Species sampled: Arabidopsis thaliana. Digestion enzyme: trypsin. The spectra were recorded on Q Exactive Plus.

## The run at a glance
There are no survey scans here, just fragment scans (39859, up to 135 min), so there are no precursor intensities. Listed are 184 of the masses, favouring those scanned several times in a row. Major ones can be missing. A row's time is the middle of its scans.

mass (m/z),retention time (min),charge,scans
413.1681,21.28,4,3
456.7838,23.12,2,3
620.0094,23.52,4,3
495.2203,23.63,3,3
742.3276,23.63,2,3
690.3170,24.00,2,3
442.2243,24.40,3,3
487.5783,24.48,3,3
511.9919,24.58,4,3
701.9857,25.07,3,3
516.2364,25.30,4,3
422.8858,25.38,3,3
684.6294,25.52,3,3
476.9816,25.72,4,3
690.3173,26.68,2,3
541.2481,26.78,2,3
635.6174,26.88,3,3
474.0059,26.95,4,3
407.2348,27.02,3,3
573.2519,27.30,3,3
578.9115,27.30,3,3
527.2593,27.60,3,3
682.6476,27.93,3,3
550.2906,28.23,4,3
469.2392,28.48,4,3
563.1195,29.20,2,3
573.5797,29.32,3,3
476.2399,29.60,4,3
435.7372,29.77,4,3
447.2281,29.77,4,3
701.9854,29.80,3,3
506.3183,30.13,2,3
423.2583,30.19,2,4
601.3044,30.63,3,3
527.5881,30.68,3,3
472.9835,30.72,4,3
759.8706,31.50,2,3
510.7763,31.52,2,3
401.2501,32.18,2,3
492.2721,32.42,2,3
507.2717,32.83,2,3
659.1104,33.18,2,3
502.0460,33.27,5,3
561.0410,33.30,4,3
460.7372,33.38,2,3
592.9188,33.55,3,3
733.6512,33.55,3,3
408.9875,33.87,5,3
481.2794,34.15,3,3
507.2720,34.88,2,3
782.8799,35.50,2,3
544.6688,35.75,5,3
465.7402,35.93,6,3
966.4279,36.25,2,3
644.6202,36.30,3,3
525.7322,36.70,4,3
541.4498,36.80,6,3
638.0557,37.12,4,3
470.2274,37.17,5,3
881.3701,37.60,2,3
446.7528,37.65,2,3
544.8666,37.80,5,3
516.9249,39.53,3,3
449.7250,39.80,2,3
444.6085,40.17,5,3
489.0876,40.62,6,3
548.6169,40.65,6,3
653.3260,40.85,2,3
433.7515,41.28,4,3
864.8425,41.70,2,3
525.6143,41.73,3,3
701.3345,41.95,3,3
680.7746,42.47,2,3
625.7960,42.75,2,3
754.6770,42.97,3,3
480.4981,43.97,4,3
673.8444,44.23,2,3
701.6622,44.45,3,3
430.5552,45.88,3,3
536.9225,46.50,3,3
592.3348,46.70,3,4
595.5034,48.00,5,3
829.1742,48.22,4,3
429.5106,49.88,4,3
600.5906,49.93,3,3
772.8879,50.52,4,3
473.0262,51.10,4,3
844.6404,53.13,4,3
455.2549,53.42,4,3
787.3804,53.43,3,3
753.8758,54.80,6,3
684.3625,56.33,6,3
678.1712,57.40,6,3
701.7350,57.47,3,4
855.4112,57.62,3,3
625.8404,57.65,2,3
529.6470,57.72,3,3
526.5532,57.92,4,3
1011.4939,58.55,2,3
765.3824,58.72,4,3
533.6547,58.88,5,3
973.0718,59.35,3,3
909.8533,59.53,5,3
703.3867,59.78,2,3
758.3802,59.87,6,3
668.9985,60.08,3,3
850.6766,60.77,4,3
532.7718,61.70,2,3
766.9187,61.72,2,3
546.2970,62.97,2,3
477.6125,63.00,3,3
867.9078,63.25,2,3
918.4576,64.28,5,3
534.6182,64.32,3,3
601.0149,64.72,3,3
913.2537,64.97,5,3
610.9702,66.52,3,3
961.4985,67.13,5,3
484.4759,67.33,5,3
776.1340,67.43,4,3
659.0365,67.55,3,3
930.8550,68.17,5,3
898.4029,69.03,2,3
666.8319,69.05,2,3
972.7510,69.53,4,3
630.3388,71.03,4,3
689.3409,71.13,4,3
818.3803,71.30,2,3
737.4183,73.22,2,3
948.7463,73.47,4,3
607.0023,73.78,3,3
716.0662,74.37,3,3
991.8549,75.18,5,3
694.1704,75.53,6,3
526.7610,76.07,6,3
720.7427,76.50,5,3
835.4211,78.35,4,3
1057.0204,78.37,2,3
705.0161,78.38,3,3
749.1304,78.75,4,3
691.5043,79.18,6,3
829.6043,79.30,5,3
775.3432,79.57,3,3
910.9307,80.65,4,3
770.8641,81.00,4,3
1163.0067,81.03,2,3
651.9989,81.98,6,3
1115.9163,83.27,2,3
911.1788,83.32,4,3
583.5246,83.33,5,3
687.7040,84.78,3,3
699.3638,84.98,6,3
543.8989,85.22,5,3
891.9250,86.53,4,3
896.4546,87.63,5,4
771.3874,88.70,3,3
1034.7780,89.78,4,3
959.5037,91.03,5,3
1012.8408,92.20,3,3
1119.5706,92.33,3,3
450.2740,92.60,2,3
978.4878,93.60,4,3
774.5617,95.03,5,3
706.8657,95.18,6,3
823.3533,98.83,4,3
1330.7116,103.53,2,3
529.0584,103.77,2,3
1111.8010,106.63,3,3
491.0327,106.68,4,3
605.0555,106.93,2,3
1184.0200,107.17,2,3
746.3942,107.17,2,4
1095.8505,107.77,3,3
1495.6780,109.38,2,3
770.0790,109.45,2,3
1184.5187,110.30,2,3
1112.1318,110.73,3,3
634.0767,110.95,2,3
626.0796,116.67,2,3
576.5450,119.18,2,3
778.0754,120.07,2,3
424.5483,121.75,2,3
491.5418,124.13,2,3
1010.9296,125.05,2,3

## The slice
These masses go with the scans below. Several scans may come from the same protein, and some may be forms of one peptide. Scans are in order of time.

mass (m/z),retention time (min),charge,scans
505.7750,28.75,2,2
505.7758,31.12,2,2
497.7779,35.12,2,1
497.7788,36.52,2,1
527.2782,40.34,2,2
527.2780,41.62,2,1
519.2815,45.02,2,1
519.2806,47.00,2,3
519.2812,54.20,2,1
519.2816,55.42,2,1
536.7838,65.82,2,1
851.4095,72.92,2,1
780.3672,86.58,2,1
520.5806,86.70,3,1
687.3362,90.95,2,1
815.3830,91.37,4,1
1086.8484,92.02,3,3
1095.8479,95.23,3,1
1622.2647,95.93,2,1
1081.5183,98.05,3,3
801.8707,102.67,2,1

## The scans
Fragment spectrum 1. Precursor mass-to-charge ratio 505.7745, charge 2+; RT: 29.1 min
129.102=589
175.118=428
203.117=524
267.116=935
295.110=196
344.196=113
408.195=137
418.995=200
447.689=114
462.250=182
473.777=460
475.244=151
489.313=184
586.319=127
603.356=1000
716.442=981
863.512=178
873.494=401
Matched peaks: 175.118 is y1; 489.313 is y4; 603.356 is y5; 716.442 is y6; 863.512 is y7; 295.110 is b2; 408.195 is b3; 344.196 is b3-CH4SO; 267.116 is a2; 473.777 is precursor-CH4SO++
Peptide call: M[Oxidation]FINSVKR (prob. 99%)
From: Auxin-responsive protein IAA12 (IAA12, Q38830) (or a close relative)

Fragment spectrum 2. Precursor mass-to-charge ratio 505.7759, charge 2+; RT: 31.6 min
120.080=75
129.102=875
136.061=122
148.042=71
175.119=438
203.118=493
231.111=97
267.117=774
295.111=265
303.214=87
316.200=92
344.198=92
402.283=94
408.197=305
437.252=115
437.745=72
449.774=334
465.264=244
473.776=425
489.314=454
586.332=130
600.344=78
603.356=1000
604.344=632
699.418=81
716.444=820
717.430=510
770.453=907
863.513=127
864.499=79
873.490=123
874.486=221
The same precursor as scan 1, but 3 min later. The peaks in common include that scan's b2, b3, y1, y4, y5, y6 and y7.
Matched peaks: 175.119 is y1; 303.214 is y2; 402.283 is y3; 489.314 is y4; 603.356 is y5; 716.444 is y6; 863.513 is y7; 295.111 is b2; 408.197 is b3; 586.332 is y5-NH3; 699.418 is y6-NH3; 231.111 is b2-CH4SO; 344.198 is b3-CH4SO; 267.117 is a2; 473.776 is precursor-CH4SO++; 120.080 is Imm-F
Peptide call: M[Oxidation]FINSVKR (prob. 99%)
From: Auxin-responsive protein IAA12 (IAA12, Q38830) (or a close relative)

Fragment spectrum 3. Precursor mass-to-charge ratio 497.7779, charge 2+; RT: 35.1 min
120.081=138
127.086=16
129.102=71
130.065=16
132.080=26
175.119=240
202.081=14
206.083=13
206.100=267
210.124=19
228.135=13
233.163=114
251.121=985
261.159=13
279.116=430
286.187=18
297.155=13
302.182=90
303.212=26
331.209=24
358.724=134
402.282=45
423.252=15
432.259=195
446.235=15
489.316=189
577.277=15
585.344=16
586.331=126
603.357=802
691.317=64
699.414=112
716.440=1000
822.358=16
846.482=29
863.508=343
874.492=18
Compared with scan 1, this peptide measures about 15.99 Da lighter. Recurring here: scan 1's y1, y4, y5, y6 and y7. Shifted by that mass: that scan's b2 to 279.116.
Matched peaks: 175.119 is y1; 303.212 is y2; 402.282 is y3; 489.316 is y4; 603.357 is y5; 302.182 is y5++; 716.440 is y6; 358.724 is y6++; 863.508 is y7; 432.259 is y7++; 279.116 is b2; 286.187 is y2-NH3; 585.344 is y5-H2O; 586.331 is y5-NH3; 699.414 is y6-NH3; 846.482 is y7-NH3; 423.252 is y7-H2O++; 251.121 is a2; 202.081 is int(NS); 228.135 is int(IN); 233.163 is int(FI-CO); 261.159 is int(FI); 120.081 is Imm-F
Peptide call: MFINSVKR (prob. 99%)
From: Auxin-responsive protein IAA12 (IAA12, Q38830) (or a close relative)

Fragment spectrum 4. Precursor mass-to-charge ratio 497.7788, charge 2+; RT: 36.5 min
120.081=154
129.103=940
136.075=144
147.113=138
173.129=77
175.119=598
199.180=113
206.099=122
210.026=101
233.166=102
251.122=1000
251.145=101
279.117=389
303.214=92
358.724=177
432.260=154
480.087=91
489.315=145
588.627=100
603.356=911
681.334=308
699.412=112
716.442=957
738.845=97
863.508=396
The same precursor as scan 3. Shared peaks include scan 3's y1, y2, y4, y5, y6, y6++, y7 and y7++.
Matched peaks: 175.119 is y1; 303.214 is y2; 489.315 is y4; 603.356 is y5; 716.442 is y6; 358.724 is y6++; 863.508 is y7; 432.260 is y7++; 279.117 is b2; 699.412 is y6-NH3; 251.122 is a2; 120.081 is Imm-F
Peptide call: MFINSVKR (prob. 99%)
From: Auxin-responsive protein IAA12 (IAA12, Q38830) (or a close relative)

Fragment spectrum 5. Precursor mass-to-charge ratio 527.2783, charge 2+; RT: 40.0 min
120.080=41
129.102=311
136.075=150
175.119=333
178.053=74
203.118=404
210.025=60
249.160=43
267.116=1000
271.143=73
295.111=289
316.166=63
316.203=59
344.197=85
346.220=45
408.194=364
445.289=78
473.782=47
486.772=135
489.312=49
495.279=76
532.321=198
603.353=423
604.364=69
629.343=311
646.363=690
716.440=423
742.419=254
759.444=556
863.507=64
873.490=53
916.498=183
Against scan 2, this peptide measures about 43.00 Da heavier. The peaks in common include that scan's b2, b3 and y1. Moved by the same mass: scan 2's y2 to 346.220, y3 to 445.289, y4 to 532.321, y5 to 646.363, y6 to 759.444.
Matched peaks: 175.119 is y1; 346.220 is y2; 445.289 is y3; 532.321 is y4; 646.363 is y5; 759.444 is y6; 295.111 is b2; 408.194 is b3; 742.419 is y6-NH3; 344.197 is b3-CH4SO; 267.116 is a2; 495.279 is precursor-CH4SO++; 120.080 is Imm-F
Peptide call: M[Oxidation]FINSVK[Carbamyl]R (prob. 90%)
From: Auxin-responsive protein IAA12 (IAA12, Q38830) (or a close relative)

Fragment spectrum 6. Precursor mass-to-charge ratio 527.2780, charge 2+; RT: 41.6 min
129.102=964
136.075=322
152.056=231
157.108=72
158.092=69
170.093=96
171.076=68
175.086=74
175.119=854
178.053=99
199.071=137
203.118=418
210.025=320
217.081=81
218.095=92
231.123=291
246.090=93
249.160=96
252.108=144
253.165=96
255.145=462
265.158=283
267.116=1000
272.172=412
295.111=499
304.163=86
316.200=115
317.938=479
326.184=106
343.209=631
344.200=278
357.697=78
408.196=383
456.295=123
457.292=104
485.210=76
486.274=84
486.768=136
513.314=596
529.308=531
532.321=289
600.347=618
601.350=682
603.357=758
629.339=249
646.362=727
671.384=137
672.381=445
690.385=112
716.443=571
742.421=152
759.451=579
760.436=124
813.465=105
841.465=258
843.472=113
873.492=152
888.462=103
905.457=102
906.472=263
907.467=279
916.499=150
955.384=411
The same precursor as scan 5, but 2 min later. The peaks in common include scan 5's b2, b3, y1, y4, y5 and y6.
Matched peaks: 175.119 is y1; 532.321 is y4; 646.362 is y5; 759.451 is y6; 295.111 is b2; 408.196 is b3; 157.108 is y1-H2O; 158.092 is y1-NH3; 629.339 is y5-NH3; 742.421 is y6-NH3; 344.200 is b3-CH4SO; 267.116 is a2
Peptide call: M[Oxidation]FINSVK[Carbamyl]R (prob. 80%)
From: Auxin-responsive protein IAA12 (IAA12, Q38830) (or a close relative), if the peptide is right

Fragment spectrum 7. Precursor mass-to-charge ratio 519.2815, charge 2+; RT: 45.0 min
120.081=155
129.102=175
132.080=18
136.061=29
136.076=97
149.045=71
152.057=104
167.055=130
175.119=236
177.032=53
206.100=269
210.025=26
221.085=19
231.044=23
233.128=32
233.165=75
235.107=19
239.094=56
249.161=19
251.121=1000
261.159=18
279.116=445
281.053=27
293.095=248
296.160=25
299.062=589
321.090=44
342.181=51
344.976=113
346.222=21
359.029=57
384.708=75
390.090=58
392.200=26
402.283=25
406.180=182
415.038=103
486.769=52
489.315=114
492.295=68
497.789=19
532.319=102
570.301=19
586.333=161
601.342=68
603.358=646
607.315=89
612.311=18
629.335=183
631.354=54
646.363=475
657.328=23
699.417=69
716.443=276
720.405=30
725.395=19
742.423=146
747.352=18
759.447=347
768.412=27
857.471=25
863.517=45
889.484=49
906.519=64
Against scan 5, this peptide measures about 15.99 Da lighter. The peaks in common include scan 5's y1, y2, y4, y5 and y6. Moved by the same mass: that scan's b2 to 279.116, b3 to 392.200.
Matched peaks: 175.119 is y1; 346.222 is y2; 532.319 is y4; 646.363 is y5; 759.447 is y6; 906.519 is y7; 279.116 is b2; 392.200 is b3; 629.335 is y5-NH3; 742.423 is y6-NH3; 889.484 is y7-NH3; 251.121 is a2; 233.165 is int(FI-CO); 261.159 is int(FI); 120.081 is Imm-F
Peptide call: MFINSVK[Carbamyl]R (prob. 90%)
From: Auxin-responsive protein IAA12 (IAA12, Q38830) (or a close relative)

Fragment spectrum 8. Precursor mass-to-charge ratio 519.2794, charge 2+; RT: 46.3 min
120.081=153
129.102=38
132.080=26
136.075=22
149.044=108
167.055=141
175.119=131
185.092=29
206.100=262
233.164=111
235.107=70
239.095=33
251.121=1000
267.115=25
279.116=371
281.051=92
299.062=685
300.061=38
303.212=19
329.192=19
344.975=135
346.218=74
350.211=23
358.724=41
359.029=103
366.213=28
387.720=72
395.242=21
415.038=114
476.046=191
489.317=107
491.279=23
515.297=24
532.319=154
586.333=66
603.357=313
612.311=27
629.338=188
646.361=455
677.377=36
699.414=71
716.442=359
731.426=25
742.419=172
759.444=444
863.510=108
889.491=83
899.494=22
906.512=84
Same precursor as scan 7. Recurring here: scan 7's b2, y1, y2, y4, y5, y6 and y7.
Matched peaks: 175.119 is y1; 346.218 is y2; 532.319 is y4; 646.361 is y5; 759.444 is y6; 906.512 is y7; 279.116 is b2; 329.192 is y2-NH3; 515.297 is y4-NH3; 629.338 is y5-NH3; 742.419 is y6-NH3; 889.491 is y7-NH3; 251.121 is a2; 120.081 is Imm-F
Peptide call: MFINSVK[Carbamyl]R (prob. 90%)
From: Auxin-responsive protein IAA12 (IAA12, Q38830) (or a close relative)

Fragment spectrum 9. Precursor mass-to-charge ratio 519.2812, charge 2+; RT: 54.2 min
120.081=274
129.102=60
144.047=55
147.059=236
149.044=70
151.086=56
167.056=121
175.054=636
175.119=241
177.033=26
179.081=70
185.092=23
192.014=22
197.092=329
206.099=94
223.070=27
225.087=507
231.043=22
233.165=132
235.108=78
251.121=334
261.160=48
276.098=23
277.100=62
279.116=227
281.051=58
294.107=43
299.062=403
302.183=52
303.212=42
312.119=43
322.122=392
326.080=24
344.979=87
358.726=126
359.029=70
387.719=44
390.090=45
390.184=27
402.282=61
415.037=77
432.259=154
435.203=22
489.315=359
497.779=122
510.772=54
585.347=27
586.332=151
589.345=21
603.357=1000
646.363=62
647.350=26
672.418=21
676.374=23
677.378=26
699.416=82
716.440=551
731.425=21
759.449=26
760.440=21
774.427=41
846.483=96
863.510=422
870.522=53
Relative to scan 4, the neutral mass is about 43.00 Da heavier. Shared peaks include scan 4's y1, y2, y4, y5, y6, y6++, y7 and y7++. Moved by the same mass: scan 4's b2 to 322.122.
Matched peaks: 175.119 is y1; 303.212 is y2; 402.282 is y3; 489.315 is y4; 603.357 is y5; 302.183 is y5++; 716.440 is y6; 358.726 is y6++; 863.510 is y7; 432.259 is y7++; 175.054 is b1; 322.122 is b2; 435.203 is b3; 585.347 is y5-H2O; 586.332 is y5-NH3; 699.416 is y6-NH3; 846.483 is y7-NH3; 147.059 is a1; 510.772 is precursor-NH3++; 233.165 is int(FI-CO); 261.160 is int(FI); 120.081 is Imm-F
Peptide call: [Carbamyl]-MFINSVKR (prob. 90%)
From: Auxin-responsive protein IAA12 (IAA12, Q38830) (or a close relative)

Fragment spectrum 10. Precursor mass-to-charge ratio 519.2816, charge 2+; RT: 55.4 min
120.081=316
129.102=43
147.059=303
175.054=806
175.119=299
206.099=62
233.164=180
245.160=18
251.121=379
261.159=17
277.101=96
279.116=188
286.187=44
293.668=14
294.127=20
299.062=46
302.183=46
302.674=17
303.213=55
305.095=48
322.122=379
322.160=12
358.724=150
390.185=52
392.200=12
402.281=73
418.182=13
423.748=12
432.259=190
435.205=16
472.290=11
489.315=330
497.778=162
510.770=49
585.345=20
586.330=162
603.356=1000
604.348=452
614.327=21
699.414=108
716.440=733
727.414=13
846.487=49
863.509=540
Same precursor as scan 9. Shared peaks include that scan's y3, y4, y5, y5++, y6, y6++, y7 and y7++.
Matched peaks: 175.119 is y1; 303.213 is y2; 402.281 is y3; 489.315 is y4; 245.160 is y4++; 603.356 is y5; 302.183 is y5++; 716.440 is y6; 358.724 is y6++; 863.509 is y7; 432.259 is y7++; 175.054 is b1; 322.122 is b2; 435.205 is b3; 286.187 is y2-NH3; 472.290 is y4-NH3; 585.345 is y5-H2O; 586.330 is y5-NH3; 293.668 is y5-NH3++; 699.414 is y6-NH3; 846.487 is y7-NH3; 423.748 is y7-NH3++; 147.059 is a1; 294.127 is a2; 510.770 is precursor-NH3++; 233.164 is int(FI-CO); 261.159 is int(FI); 120.081 is Imm-F
Peptide call: [Carbamyl]-MFINSVKR (prob. 90%)
From: Auxin-responsive protein IAA12 (IAA12, Q38830) (or a close relative)

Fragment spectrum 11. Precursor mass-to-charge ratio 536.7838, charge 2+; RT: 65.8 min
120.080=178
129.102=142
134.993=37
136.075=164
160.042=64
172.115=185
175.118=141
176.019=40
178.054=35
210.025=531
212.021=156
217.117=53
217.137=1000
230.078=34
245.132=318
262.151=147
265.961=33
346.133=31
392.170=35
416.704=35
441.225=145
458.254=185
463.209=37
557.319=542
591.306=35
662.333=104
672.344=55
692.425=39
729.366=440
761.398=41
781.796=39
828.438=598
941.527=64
Matched peaks: 175.118 is y1; 458.254 is y3; 557.319 is y4; 672.344 is y5; 729.366 is y6; 828.438 is y7; 941.527 is y8; 245.132 is b2; 441.225 is y3-NH3; 217.137 is a2
Peptide call: MLVGDVPWR (prob. 99%)
From: Auxin-responsive protein IAA12 (IAA12, Q38830) (or a close relative)

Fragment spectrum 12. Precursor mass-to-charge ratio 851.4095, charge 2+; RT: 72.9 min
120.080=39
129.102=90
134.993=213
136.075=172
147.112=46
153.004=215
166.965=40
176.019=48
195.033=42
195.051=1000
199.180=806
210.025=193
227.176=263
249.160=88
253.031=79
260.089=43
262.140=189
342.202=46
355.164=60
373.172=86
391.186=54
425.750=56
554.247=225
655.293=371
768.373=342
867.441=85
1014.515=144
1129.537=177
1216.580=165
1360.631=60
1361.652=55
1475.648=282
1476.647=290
Matched peaks: 147.112 is y1; 262.140 is y2; 391.186 is y3; 554.247 is y4; 655.293 is y5; 768.373 is y6; 867.441 is y7; 1014.515 is y8; 1129.537 is y9; 1216.580 is y10; 1360.631 is y12; 1475.648 is y13; 227.176 is b2; 342.202 is b3; 129.102 is y1-H2O; 373.172 is y3-H2O; 199.180 is a2; 260.089 is int(DGS); 120.080 is Imm-F; 136.075 is Imm-Y; 1476.647 is y13 13C
Peptide call: LLDGSSDFVLTYEDK (prob. 99%)
From: Auxin-responsive protein IAA12 (IAA12, Q38830)

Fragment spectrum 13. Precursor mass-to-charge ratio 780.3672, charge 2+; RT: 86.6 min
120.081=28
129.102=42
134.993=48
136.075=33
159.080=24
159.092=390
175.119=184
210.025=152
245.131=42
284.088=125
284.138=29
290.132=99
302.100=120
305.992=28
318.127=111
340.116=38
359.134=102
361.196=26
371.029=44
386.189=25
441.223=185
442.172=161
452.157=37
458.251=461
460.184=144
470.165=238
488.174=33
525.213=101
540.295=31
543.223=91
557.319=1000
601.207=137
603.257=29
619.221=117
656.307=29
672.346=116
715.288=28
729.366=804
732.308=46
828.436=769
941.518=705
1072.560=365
Against scan 11, this peptide measures about 487.17 Da heavier. Shared peaks include scan 11's y1, y3, y4, y5, y6, y7 and y8. Shifted by that mass: that scan's b2 to 732.308 (b6 here).
Matched peaks: 175.119 is y1; 361.196 is y2; 458.251 is y3; 557.319 is y4; 672.346 is y5; 729.366 is y6; 828.436 is y7; 941.518 is y8; 1072.560 is y9; 302.100 is b3; 488.174 is b4; 619.221 is b5; 732.308 is b6; 441.223 is y3-NH3; 540.295 is y4-NH3; 284.088 is b3-H2O; 470.165 is b4-H2O; 601.207 is b5-H2O; 460.184 is a4; 245.131 is int(ML); 284.138 is int(PW); 290.132 is int(WM-CO); 318.127 is int(WM); 359.134 is int(GDW); 159.092 is Imm-W
Peptide call: EGDWMLVGDVPWR (prob. 99%)
From: Auxin-responsive protein IAA12 (IAA12, Q38830) (or a close relative)

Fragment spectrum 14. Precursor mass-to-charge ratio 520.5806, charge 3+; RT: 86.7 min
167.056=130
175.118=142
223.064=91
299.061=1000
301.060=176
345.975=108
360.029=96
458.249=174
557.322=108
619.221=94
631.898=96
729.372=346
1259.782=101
Same neutral mass as scan 13, in a different charge state and at about the same time. Recurring here: scan 13's b5, y1, y3, y4 and y6.
Matched peaks: 175.118 is y1; 458.249 is y3; 557.322 is y4; 729.372 is y6; 619.221 is b5
Peptide call: EGDWMLVGDVPWR (prob. 90%)
From: Auxin-responsive protein IAA12 (IAA12, Q38830) (or a close relative)

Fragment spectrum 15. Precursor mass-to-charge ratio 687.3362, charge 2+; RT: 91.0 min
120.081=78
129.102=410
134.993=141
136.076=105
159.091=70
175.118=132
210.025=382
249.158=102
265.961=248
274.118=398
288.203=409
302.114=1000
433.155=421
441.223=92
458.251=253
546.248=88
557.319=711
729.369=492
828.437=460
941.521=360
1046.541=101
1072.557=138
Against scan 13, the neutral mass is about 186.06 Da lighter. Recurring here: scan 13's y1, y3, y4, y6, y7, y8 and y9. Shifted by that mass: scan 13's b4 to 302.114 (b2 here), b5 to 433.155 (b3 here).
Matched peaks: 175.118 is y1; 458.251 is y3; 557.319 is y4; 729.369 is y6; 828.437 is y7; 941.521 is y8; 1072.557 is y9; 302.114 is b2; 433.155 is b3; 441.223 is y3-NH3; 274.118 is a2; 159.091 is Imm-W
Peptide call: DWMLVGDVPWR (prob. 99%)
From: Auxin-responsive protein IAA12 (IAA12, Q38830) (or a close relative)

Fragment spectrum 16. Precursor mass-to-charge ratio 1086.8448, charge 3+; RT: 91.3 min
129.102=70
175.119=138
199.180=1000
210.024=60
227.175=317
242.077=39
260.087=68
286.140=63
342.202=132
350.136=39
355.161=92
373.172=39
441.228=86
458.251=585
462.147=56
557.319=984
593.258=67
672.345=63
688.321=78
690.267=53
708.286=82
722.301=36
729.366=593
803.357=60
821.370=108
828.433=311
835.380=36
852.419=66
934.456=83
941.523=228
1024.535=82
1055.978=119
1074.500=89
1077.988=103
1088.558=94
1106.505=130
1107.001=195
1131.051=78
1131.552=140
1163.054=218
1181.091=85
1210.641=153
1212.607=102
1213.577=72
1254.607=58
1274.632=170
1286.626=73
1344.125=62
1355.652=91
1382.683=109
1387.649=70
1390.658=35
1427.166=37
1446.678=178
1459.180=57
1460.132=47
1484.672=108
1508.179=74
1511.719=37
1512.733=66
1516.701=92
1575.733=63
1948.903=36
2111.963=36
Compared with scan 14, this peptide measures about 1698.79 Da heavier. The peaks in common include that scan's y1, y3, y4 and y6.
Matched peaks: 175.119 is y1; 458.251 is y3; 557.319 is y4; 672.345 is y5; 729.366 is y6; 828.433 is y7; 941.523 is y8; 1088.558 is y9; 1274.632 is y10; 1446.678 is y12; 1575.733 is y13; 852.419 is y14++; 1055.978 is y17++; 1106.505 is y18++; 1163.054 is y19++; 1459.180 is y25++; 1516.701 is y26++; 227.175 is b2; 342.202 is b3; 688.321 is b7; 835.380 is b8; 934.456 is b9; 441.228 is y3-NH3; 1210.641 is y10-CH4SO; 1382.683 is y12-CH4SO; 1511.719 is y13-CH4SO; 1074.500 is y18-CH4SO++; 1131.051 is y19-CH4SO++; 1427.166 is y25-CH4SO++; 1508.179 is y26-NH3++; 199.180 is a2; 242.077 is int(DGS-H2O); 260.087 is int(DGS); 286.140 is int(LDG); 350.136 is int(SDF); 355.161 is int(EDK-H2O); 373.172 is int(EDK); 1107.001 is y18++ 13C; 1131.552 is y19-CH4SO++ 13C; 1512.733 is y13-CH4SO 13C
Peptide call: LLDGSSDFVLTYEDKEGDWM[Oxidation]LVGDVPWR (prob. 99%)
From: Auxin-responsive protein IAA12 (IAA12, Q38830)

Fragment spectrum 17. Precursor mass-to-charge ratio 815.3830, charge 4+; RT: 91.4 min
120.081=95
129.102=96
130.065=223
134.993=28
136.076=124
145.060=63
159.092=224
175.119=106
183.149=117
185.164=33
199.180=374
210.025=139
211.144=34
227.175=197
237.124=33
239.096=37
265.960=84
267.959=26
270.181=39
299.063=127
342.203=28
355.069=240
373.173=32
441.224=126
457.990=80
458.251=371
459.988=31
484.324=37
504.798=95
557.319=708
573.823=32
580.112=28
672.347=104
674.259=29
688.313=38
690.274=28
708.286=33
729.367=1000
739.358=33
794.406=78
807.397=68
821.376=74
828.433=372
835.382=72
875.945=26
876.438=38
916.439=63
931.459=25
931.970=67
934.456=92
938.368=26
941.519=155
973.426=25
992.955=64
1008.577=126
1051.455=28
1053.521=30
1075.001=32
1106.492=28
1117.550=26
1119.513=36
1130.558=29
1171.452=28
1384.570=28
The same neutral mass as scan 16, at another charge and at about the same time. Recurring here: that scan's b9, y1, y3, y4, y5, y6, y7 and y8.
Matched peaks: 175.119 is y1; 458.251 is y3; 557.319 is y4; 672.347 is y5; 729.367 is y6; 828.433 is y7; 941.519 is y8; 227.175 is b2; 342.203 is b3; 688.313 is b7; 835.382 is b8; 934.456 is b9; 992.955 is b18++; 441.224 is y3-NH3; 916.439 is b9-H2O; 199.180 is a2; 145.060 is int(GS); 270.181 is int(LVG); 373.173 is int(EDK); 120.081 is Imm-F; 136.076 is Imm-Y; 159.092 is Imm-W
Peptide call: LLDGSSDFVLTYEDKEGDWM[Oxidation]LVGDVPWR (prob. 98%)
From: Auxin-responsive protein IAA12 (IAA12, Q38830)

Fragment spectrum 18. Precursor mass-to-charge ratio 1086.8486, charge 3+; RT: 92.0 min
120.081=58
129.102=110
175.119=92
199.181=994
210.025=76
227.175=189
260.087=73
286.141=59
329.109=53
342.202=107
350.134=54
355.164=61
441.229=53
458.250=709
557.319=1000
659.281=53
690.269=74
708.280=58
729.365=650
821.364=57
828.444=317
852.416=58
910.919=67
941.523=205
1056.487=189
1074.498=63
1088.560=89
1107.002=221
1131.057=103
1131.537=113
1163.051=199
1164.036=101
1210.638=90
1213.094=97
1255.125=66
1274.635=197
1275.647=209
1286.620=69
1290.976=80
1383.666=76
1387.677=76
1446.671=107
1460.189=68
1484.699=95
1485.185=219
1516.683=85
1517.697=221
Same precursor as scan 16. Shared peaks include that scan's y7, y8, y9, y10, y12, y14++, y19++ and y26++.
Matched peaks: 175.119 is y1; 458.250 is y3; 557.319 is y4; 729.365 is y6; 828.444 is y7; 941.523 is y8; 1088.560 is y9; 1274.635 is y10; 1446.671 is y12; 852.416 is y14++; 1163.051 is y19++; 1516.683 is y26++; 227.175 is b2; 342.202 is b3; 441.229 is y3-NH3; 1210.638 is y10-CH4SO; 199.181 is a2; 260.087 is int(DGS); 286.141 is int(LDG); 350.134 is int(SDF); 120.081 is Imm-F; 1275.647 is y10 13C
Peptide call: LLDGSSDFVLTYEDKEGDWM[Oxidation]LVGDVPWR (prob. 90%)
From: Auxin-responsive protein IAA12 (IAA12, Q38830)

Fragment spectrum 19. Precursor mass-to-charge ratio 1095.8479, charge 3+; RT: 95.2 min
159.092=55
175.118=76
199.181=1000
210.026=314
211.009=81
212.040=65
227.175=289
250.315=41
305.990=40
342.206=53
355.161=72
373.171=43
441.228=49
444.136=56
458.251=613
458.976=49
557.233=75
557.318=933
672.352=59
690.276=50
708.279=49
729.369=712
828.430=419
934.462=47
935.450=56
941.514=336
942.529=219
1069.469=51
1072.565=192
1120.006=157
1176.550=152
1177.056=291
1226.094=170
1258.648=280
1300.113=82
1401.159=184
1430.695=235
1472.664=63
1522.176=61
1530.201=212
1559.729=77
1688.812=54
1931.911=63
Matched peaks: no ion series assigned
Peptide call: unknown

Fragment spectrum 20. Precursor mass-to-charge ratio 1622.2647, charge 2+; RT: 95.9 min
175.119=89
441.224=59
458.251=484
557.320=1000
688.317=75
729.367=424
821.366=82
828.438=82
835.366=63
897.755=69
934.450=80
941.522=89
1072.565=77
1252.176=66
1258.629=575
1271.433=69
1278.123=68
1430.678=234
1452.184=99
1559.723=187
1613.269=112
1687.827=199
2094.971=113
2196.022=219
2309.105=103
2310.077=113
Matched peaks: 175.119 is y1; 458.251 is y3; 557.320 is y4; 729.367 is y6; 828.438 is y7; 941.522 is y8; 1072.565 is y9; 1258.629 is y10; 1430.678 is y12; 1559.723 is y13; 1687.827 is y14; 2094.971 is y17; 2196.022 is y18; 2309.105 is y19; 1278.123 is y21++; 688.317 is b7; 934.450 is b9; 441.224 is y3-NH3; 1613.269 is precursor-NH3++
Peptide call: LLDGSSDFVLTYEDKEGDWMLVGDVPWR picked at isotope +1 (prob. 99%)
From: Auxin-responsive protein IAA12 (IAA12, Q38830)

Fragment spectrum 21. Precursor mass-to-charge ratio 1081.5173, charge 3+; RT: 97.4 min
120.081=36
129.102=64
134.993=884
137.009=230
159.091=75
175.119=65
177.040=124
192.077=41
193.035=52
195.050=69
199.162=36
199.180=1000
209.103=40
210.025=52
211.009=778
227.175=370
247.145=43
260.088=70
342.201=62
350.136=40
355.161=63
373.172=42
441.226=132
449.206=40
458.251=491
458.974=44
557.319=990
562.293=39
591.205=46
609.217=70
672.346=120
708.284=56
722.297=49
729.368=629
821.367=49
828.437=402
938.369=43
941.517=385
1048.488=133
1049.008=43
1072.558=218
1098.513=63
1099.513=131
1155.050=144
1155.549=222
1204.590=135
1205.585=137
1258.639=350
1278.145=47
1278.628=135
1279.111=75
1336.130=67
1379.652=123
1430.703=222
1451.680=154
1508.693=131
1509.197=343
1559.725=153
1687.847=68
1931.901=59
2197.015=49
Compared with scan 17, this peptide measures about 15.97 Da lighter. The peaks in common include that scan's b3, y1, y3, y4, y5, y6, y7 and y8.
Matched peaks: 175.119 is y1; 458.251 is y3; 557.319 is y4; 672.346 is y5; 729.368 is y6; 828.437 is y7; 941.517 is y8; 1072.558 is y9; 1258.639 is y10; 1430.703 is y12; 1559.725 is y13; 1687.847 is y14; 1931.901 is y16; 1098.513 is y18++; 1155.050 is y19++; 1204.590 is y20++; 1508.693 is y26++; 227.175 is b2; 342.201 is b3; 441.226 is y3-NH3; 199.180 is a2; 247.145 is int(FV); 260.088 is int(DGS); 350.136 is int(SDF); 355.161 is int(EDK-H2O); 373.172 is int(EDK); 449.206 is int(SDFV); 120.081 is Imm-F; 159.091 is Imm-W; 1155.549 is y19++ 13C; 1509.197 is y26++ 13C
Peptide call: LLDGSSDFVLTYEDKEGDWMLVGDVPWR (prob. 99%)
From: Auxin-responsive protein IAA12 (IAA12, Q38830)

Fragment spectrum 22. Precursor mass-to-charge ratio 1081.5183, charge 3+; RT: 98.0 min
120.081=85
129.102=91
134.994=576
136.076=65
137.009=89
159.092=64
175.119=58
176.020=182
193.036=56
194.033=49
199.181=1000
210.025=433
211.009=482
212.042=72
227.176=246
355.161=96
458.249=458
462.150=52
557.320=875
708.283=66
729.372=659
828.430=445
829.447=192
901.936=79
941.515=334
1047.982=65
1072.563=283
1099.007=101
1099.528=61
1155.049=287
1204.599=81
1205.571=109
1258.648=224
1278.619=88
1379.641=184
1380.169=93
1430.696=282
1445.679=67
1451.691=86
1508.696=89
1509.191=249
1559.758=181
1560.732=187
Same precursor as scan 21. Recurring here: that scan's y8, y9, y10, y12, y13, y19++, y20++ and y26++.
Matched peaks: 175.119 is y1; 458.249 is y3; 557.320 is y4; 729.372 is y6; 828.430 is y7; 941.515 is y8; 1072.563 is y9; 1258.648 is y10; 1430.696 is y12; 1559.758 is y13; 901.936 is y15++; 1047.982 is y17++; 1155.049 is y19++; 1204.599 is y20++; 1508.696 is y26++; 227.176 is b2; 199.181 is a2; 120.081 is Imm-F; 136.076 is Imm-Y; 159.092 is Imm-W; 1509.191 is y26++ 13C
Peptide call: LLDGSSDFVLTYEDKEGDWMLVGDVPWR (prob. 99%)
From: Auxin-responsive protein IAA12 (IAA12, Q38830)

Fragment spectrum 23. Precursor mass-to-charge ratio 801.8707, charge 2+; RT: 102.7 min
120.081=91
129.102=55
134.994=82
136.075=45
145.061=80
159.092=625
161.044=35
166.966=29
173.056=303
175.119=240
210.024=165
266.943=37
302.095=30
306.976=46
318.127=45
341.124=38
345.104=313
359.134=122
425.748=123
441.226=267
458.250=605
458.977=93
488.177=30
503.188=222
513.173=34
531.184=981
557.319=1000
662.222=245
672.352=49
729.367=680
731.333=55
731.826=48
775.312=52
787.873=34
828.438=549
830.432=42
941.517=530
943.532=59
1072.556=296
Relative to scan 14, the neutral mass is about 43.01 Da heavier. Shared peaks include that scan's y1, y3, y4 and y6. Shifted by that mass: scan 14's b5 to 662.222.
Matched peaks: 175.119 is y1; 458.250 is y3; 557.319 is y4; 672.352 is y5; 729.367 is y6; 828.438 is y7; 941.517 is y8; 1072.556 is y9; 173.056 is b1; 345.104 is b3; 531.184 is b4; 662.222 is b5; 775.312 is b6; 441.226 is y3-NH3; 513.173 is b4-H2O; 145.061 is a1; 503.188 is a4; 318.127 is int(WM); 359.134 is int(GDW); 159.092 is Imm-W
Peptide call: [Carbamyl]-EGDWMLVGDVPWR (prob. 90%)
From: Auxin-responsive protein IAA12 (IAA12, Q38830) (or a close relative)

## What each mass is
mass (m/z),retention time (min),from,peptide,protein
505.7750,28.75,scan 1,M[Oxidation]FINSVKR,IAA12 (or a close relative)
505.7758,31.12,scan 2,M[Oxidation]FINSVKR,IAA12 (or a close relative)
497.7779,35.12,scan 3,MFINSVKR,IAA12 (or a close relative)
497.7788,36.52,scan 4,MFINSVKR,IAA12 (or a close relative)
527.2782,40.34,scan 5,M[Oxidation]FINSVK[Carbamyl]R,IAA12 (or a close relative)
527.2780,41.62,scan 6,M[Oxidation]FINSVK[Carbamyl]R (uncertain),"IAA12 (or a close relative), if the peptide is right"
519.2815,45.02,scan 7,MFINSVK[Carbamyl]R,IAA12 (or a close relative)
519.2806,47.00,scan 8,MFINSVK[Carbamyl]R,IAA12 (or a close relative)
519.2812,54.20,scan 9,[Carbamyl]-MFINSVKR,IAA12 (or a close relative)
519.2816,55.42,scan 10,[Carbamyl]-MFINSVKR,IAA12 (or a close relative)
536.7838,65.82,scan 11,MLVGDVPWR,IAA12 (or a close relative)
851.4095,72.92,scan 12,LLDGSSDFVLTYEDK,IAA12
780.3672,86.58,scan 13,EGDWMLVGDVPWR,IAA12 (or a close relative)
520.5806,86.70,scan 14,EGDWMLVGDVPWR,IAA12 (or a close relative)
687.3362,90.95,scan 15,DWMLVGDVPWR,IAA12 (or a close relative)
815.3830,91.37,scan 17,LLDGSSDFVLTYEDKEGDWM[Oxidation]LVGDVPWR,IAA12
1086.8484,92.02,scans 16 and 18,LLDGSSDFVLTYEDKEGDWM[Oxidation]LVGDVPWR,IAA12
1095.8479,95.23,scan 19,no label,-
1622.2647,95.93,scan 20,LLDGSSDFVLTYEDKEGDWMLVGDVPWR picked at isotope +1,IAA12
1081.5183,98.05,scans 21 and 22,LLDGSSDFVLTYEDKEGDWMLVGDVPWR,IAA12
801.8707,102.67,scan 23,[Carbamyl]-EGDWMLVGDVPWR,IAA12 (or a close relative)

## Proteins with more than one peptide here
- Scans 1, 2, 3, 4, 5, 7, 8, 9, 10, 11, 12, 13, 14, 15, 16, 17, 18, 20, 21, 22 and 23: 6 peptides of Auxin-responsive protein IAA12 (IAA12, Q38830). These scans cover residues 176-211 of its 239 residues. 4 of the peptides could also come from a close relative. Scan 6 may belong here too.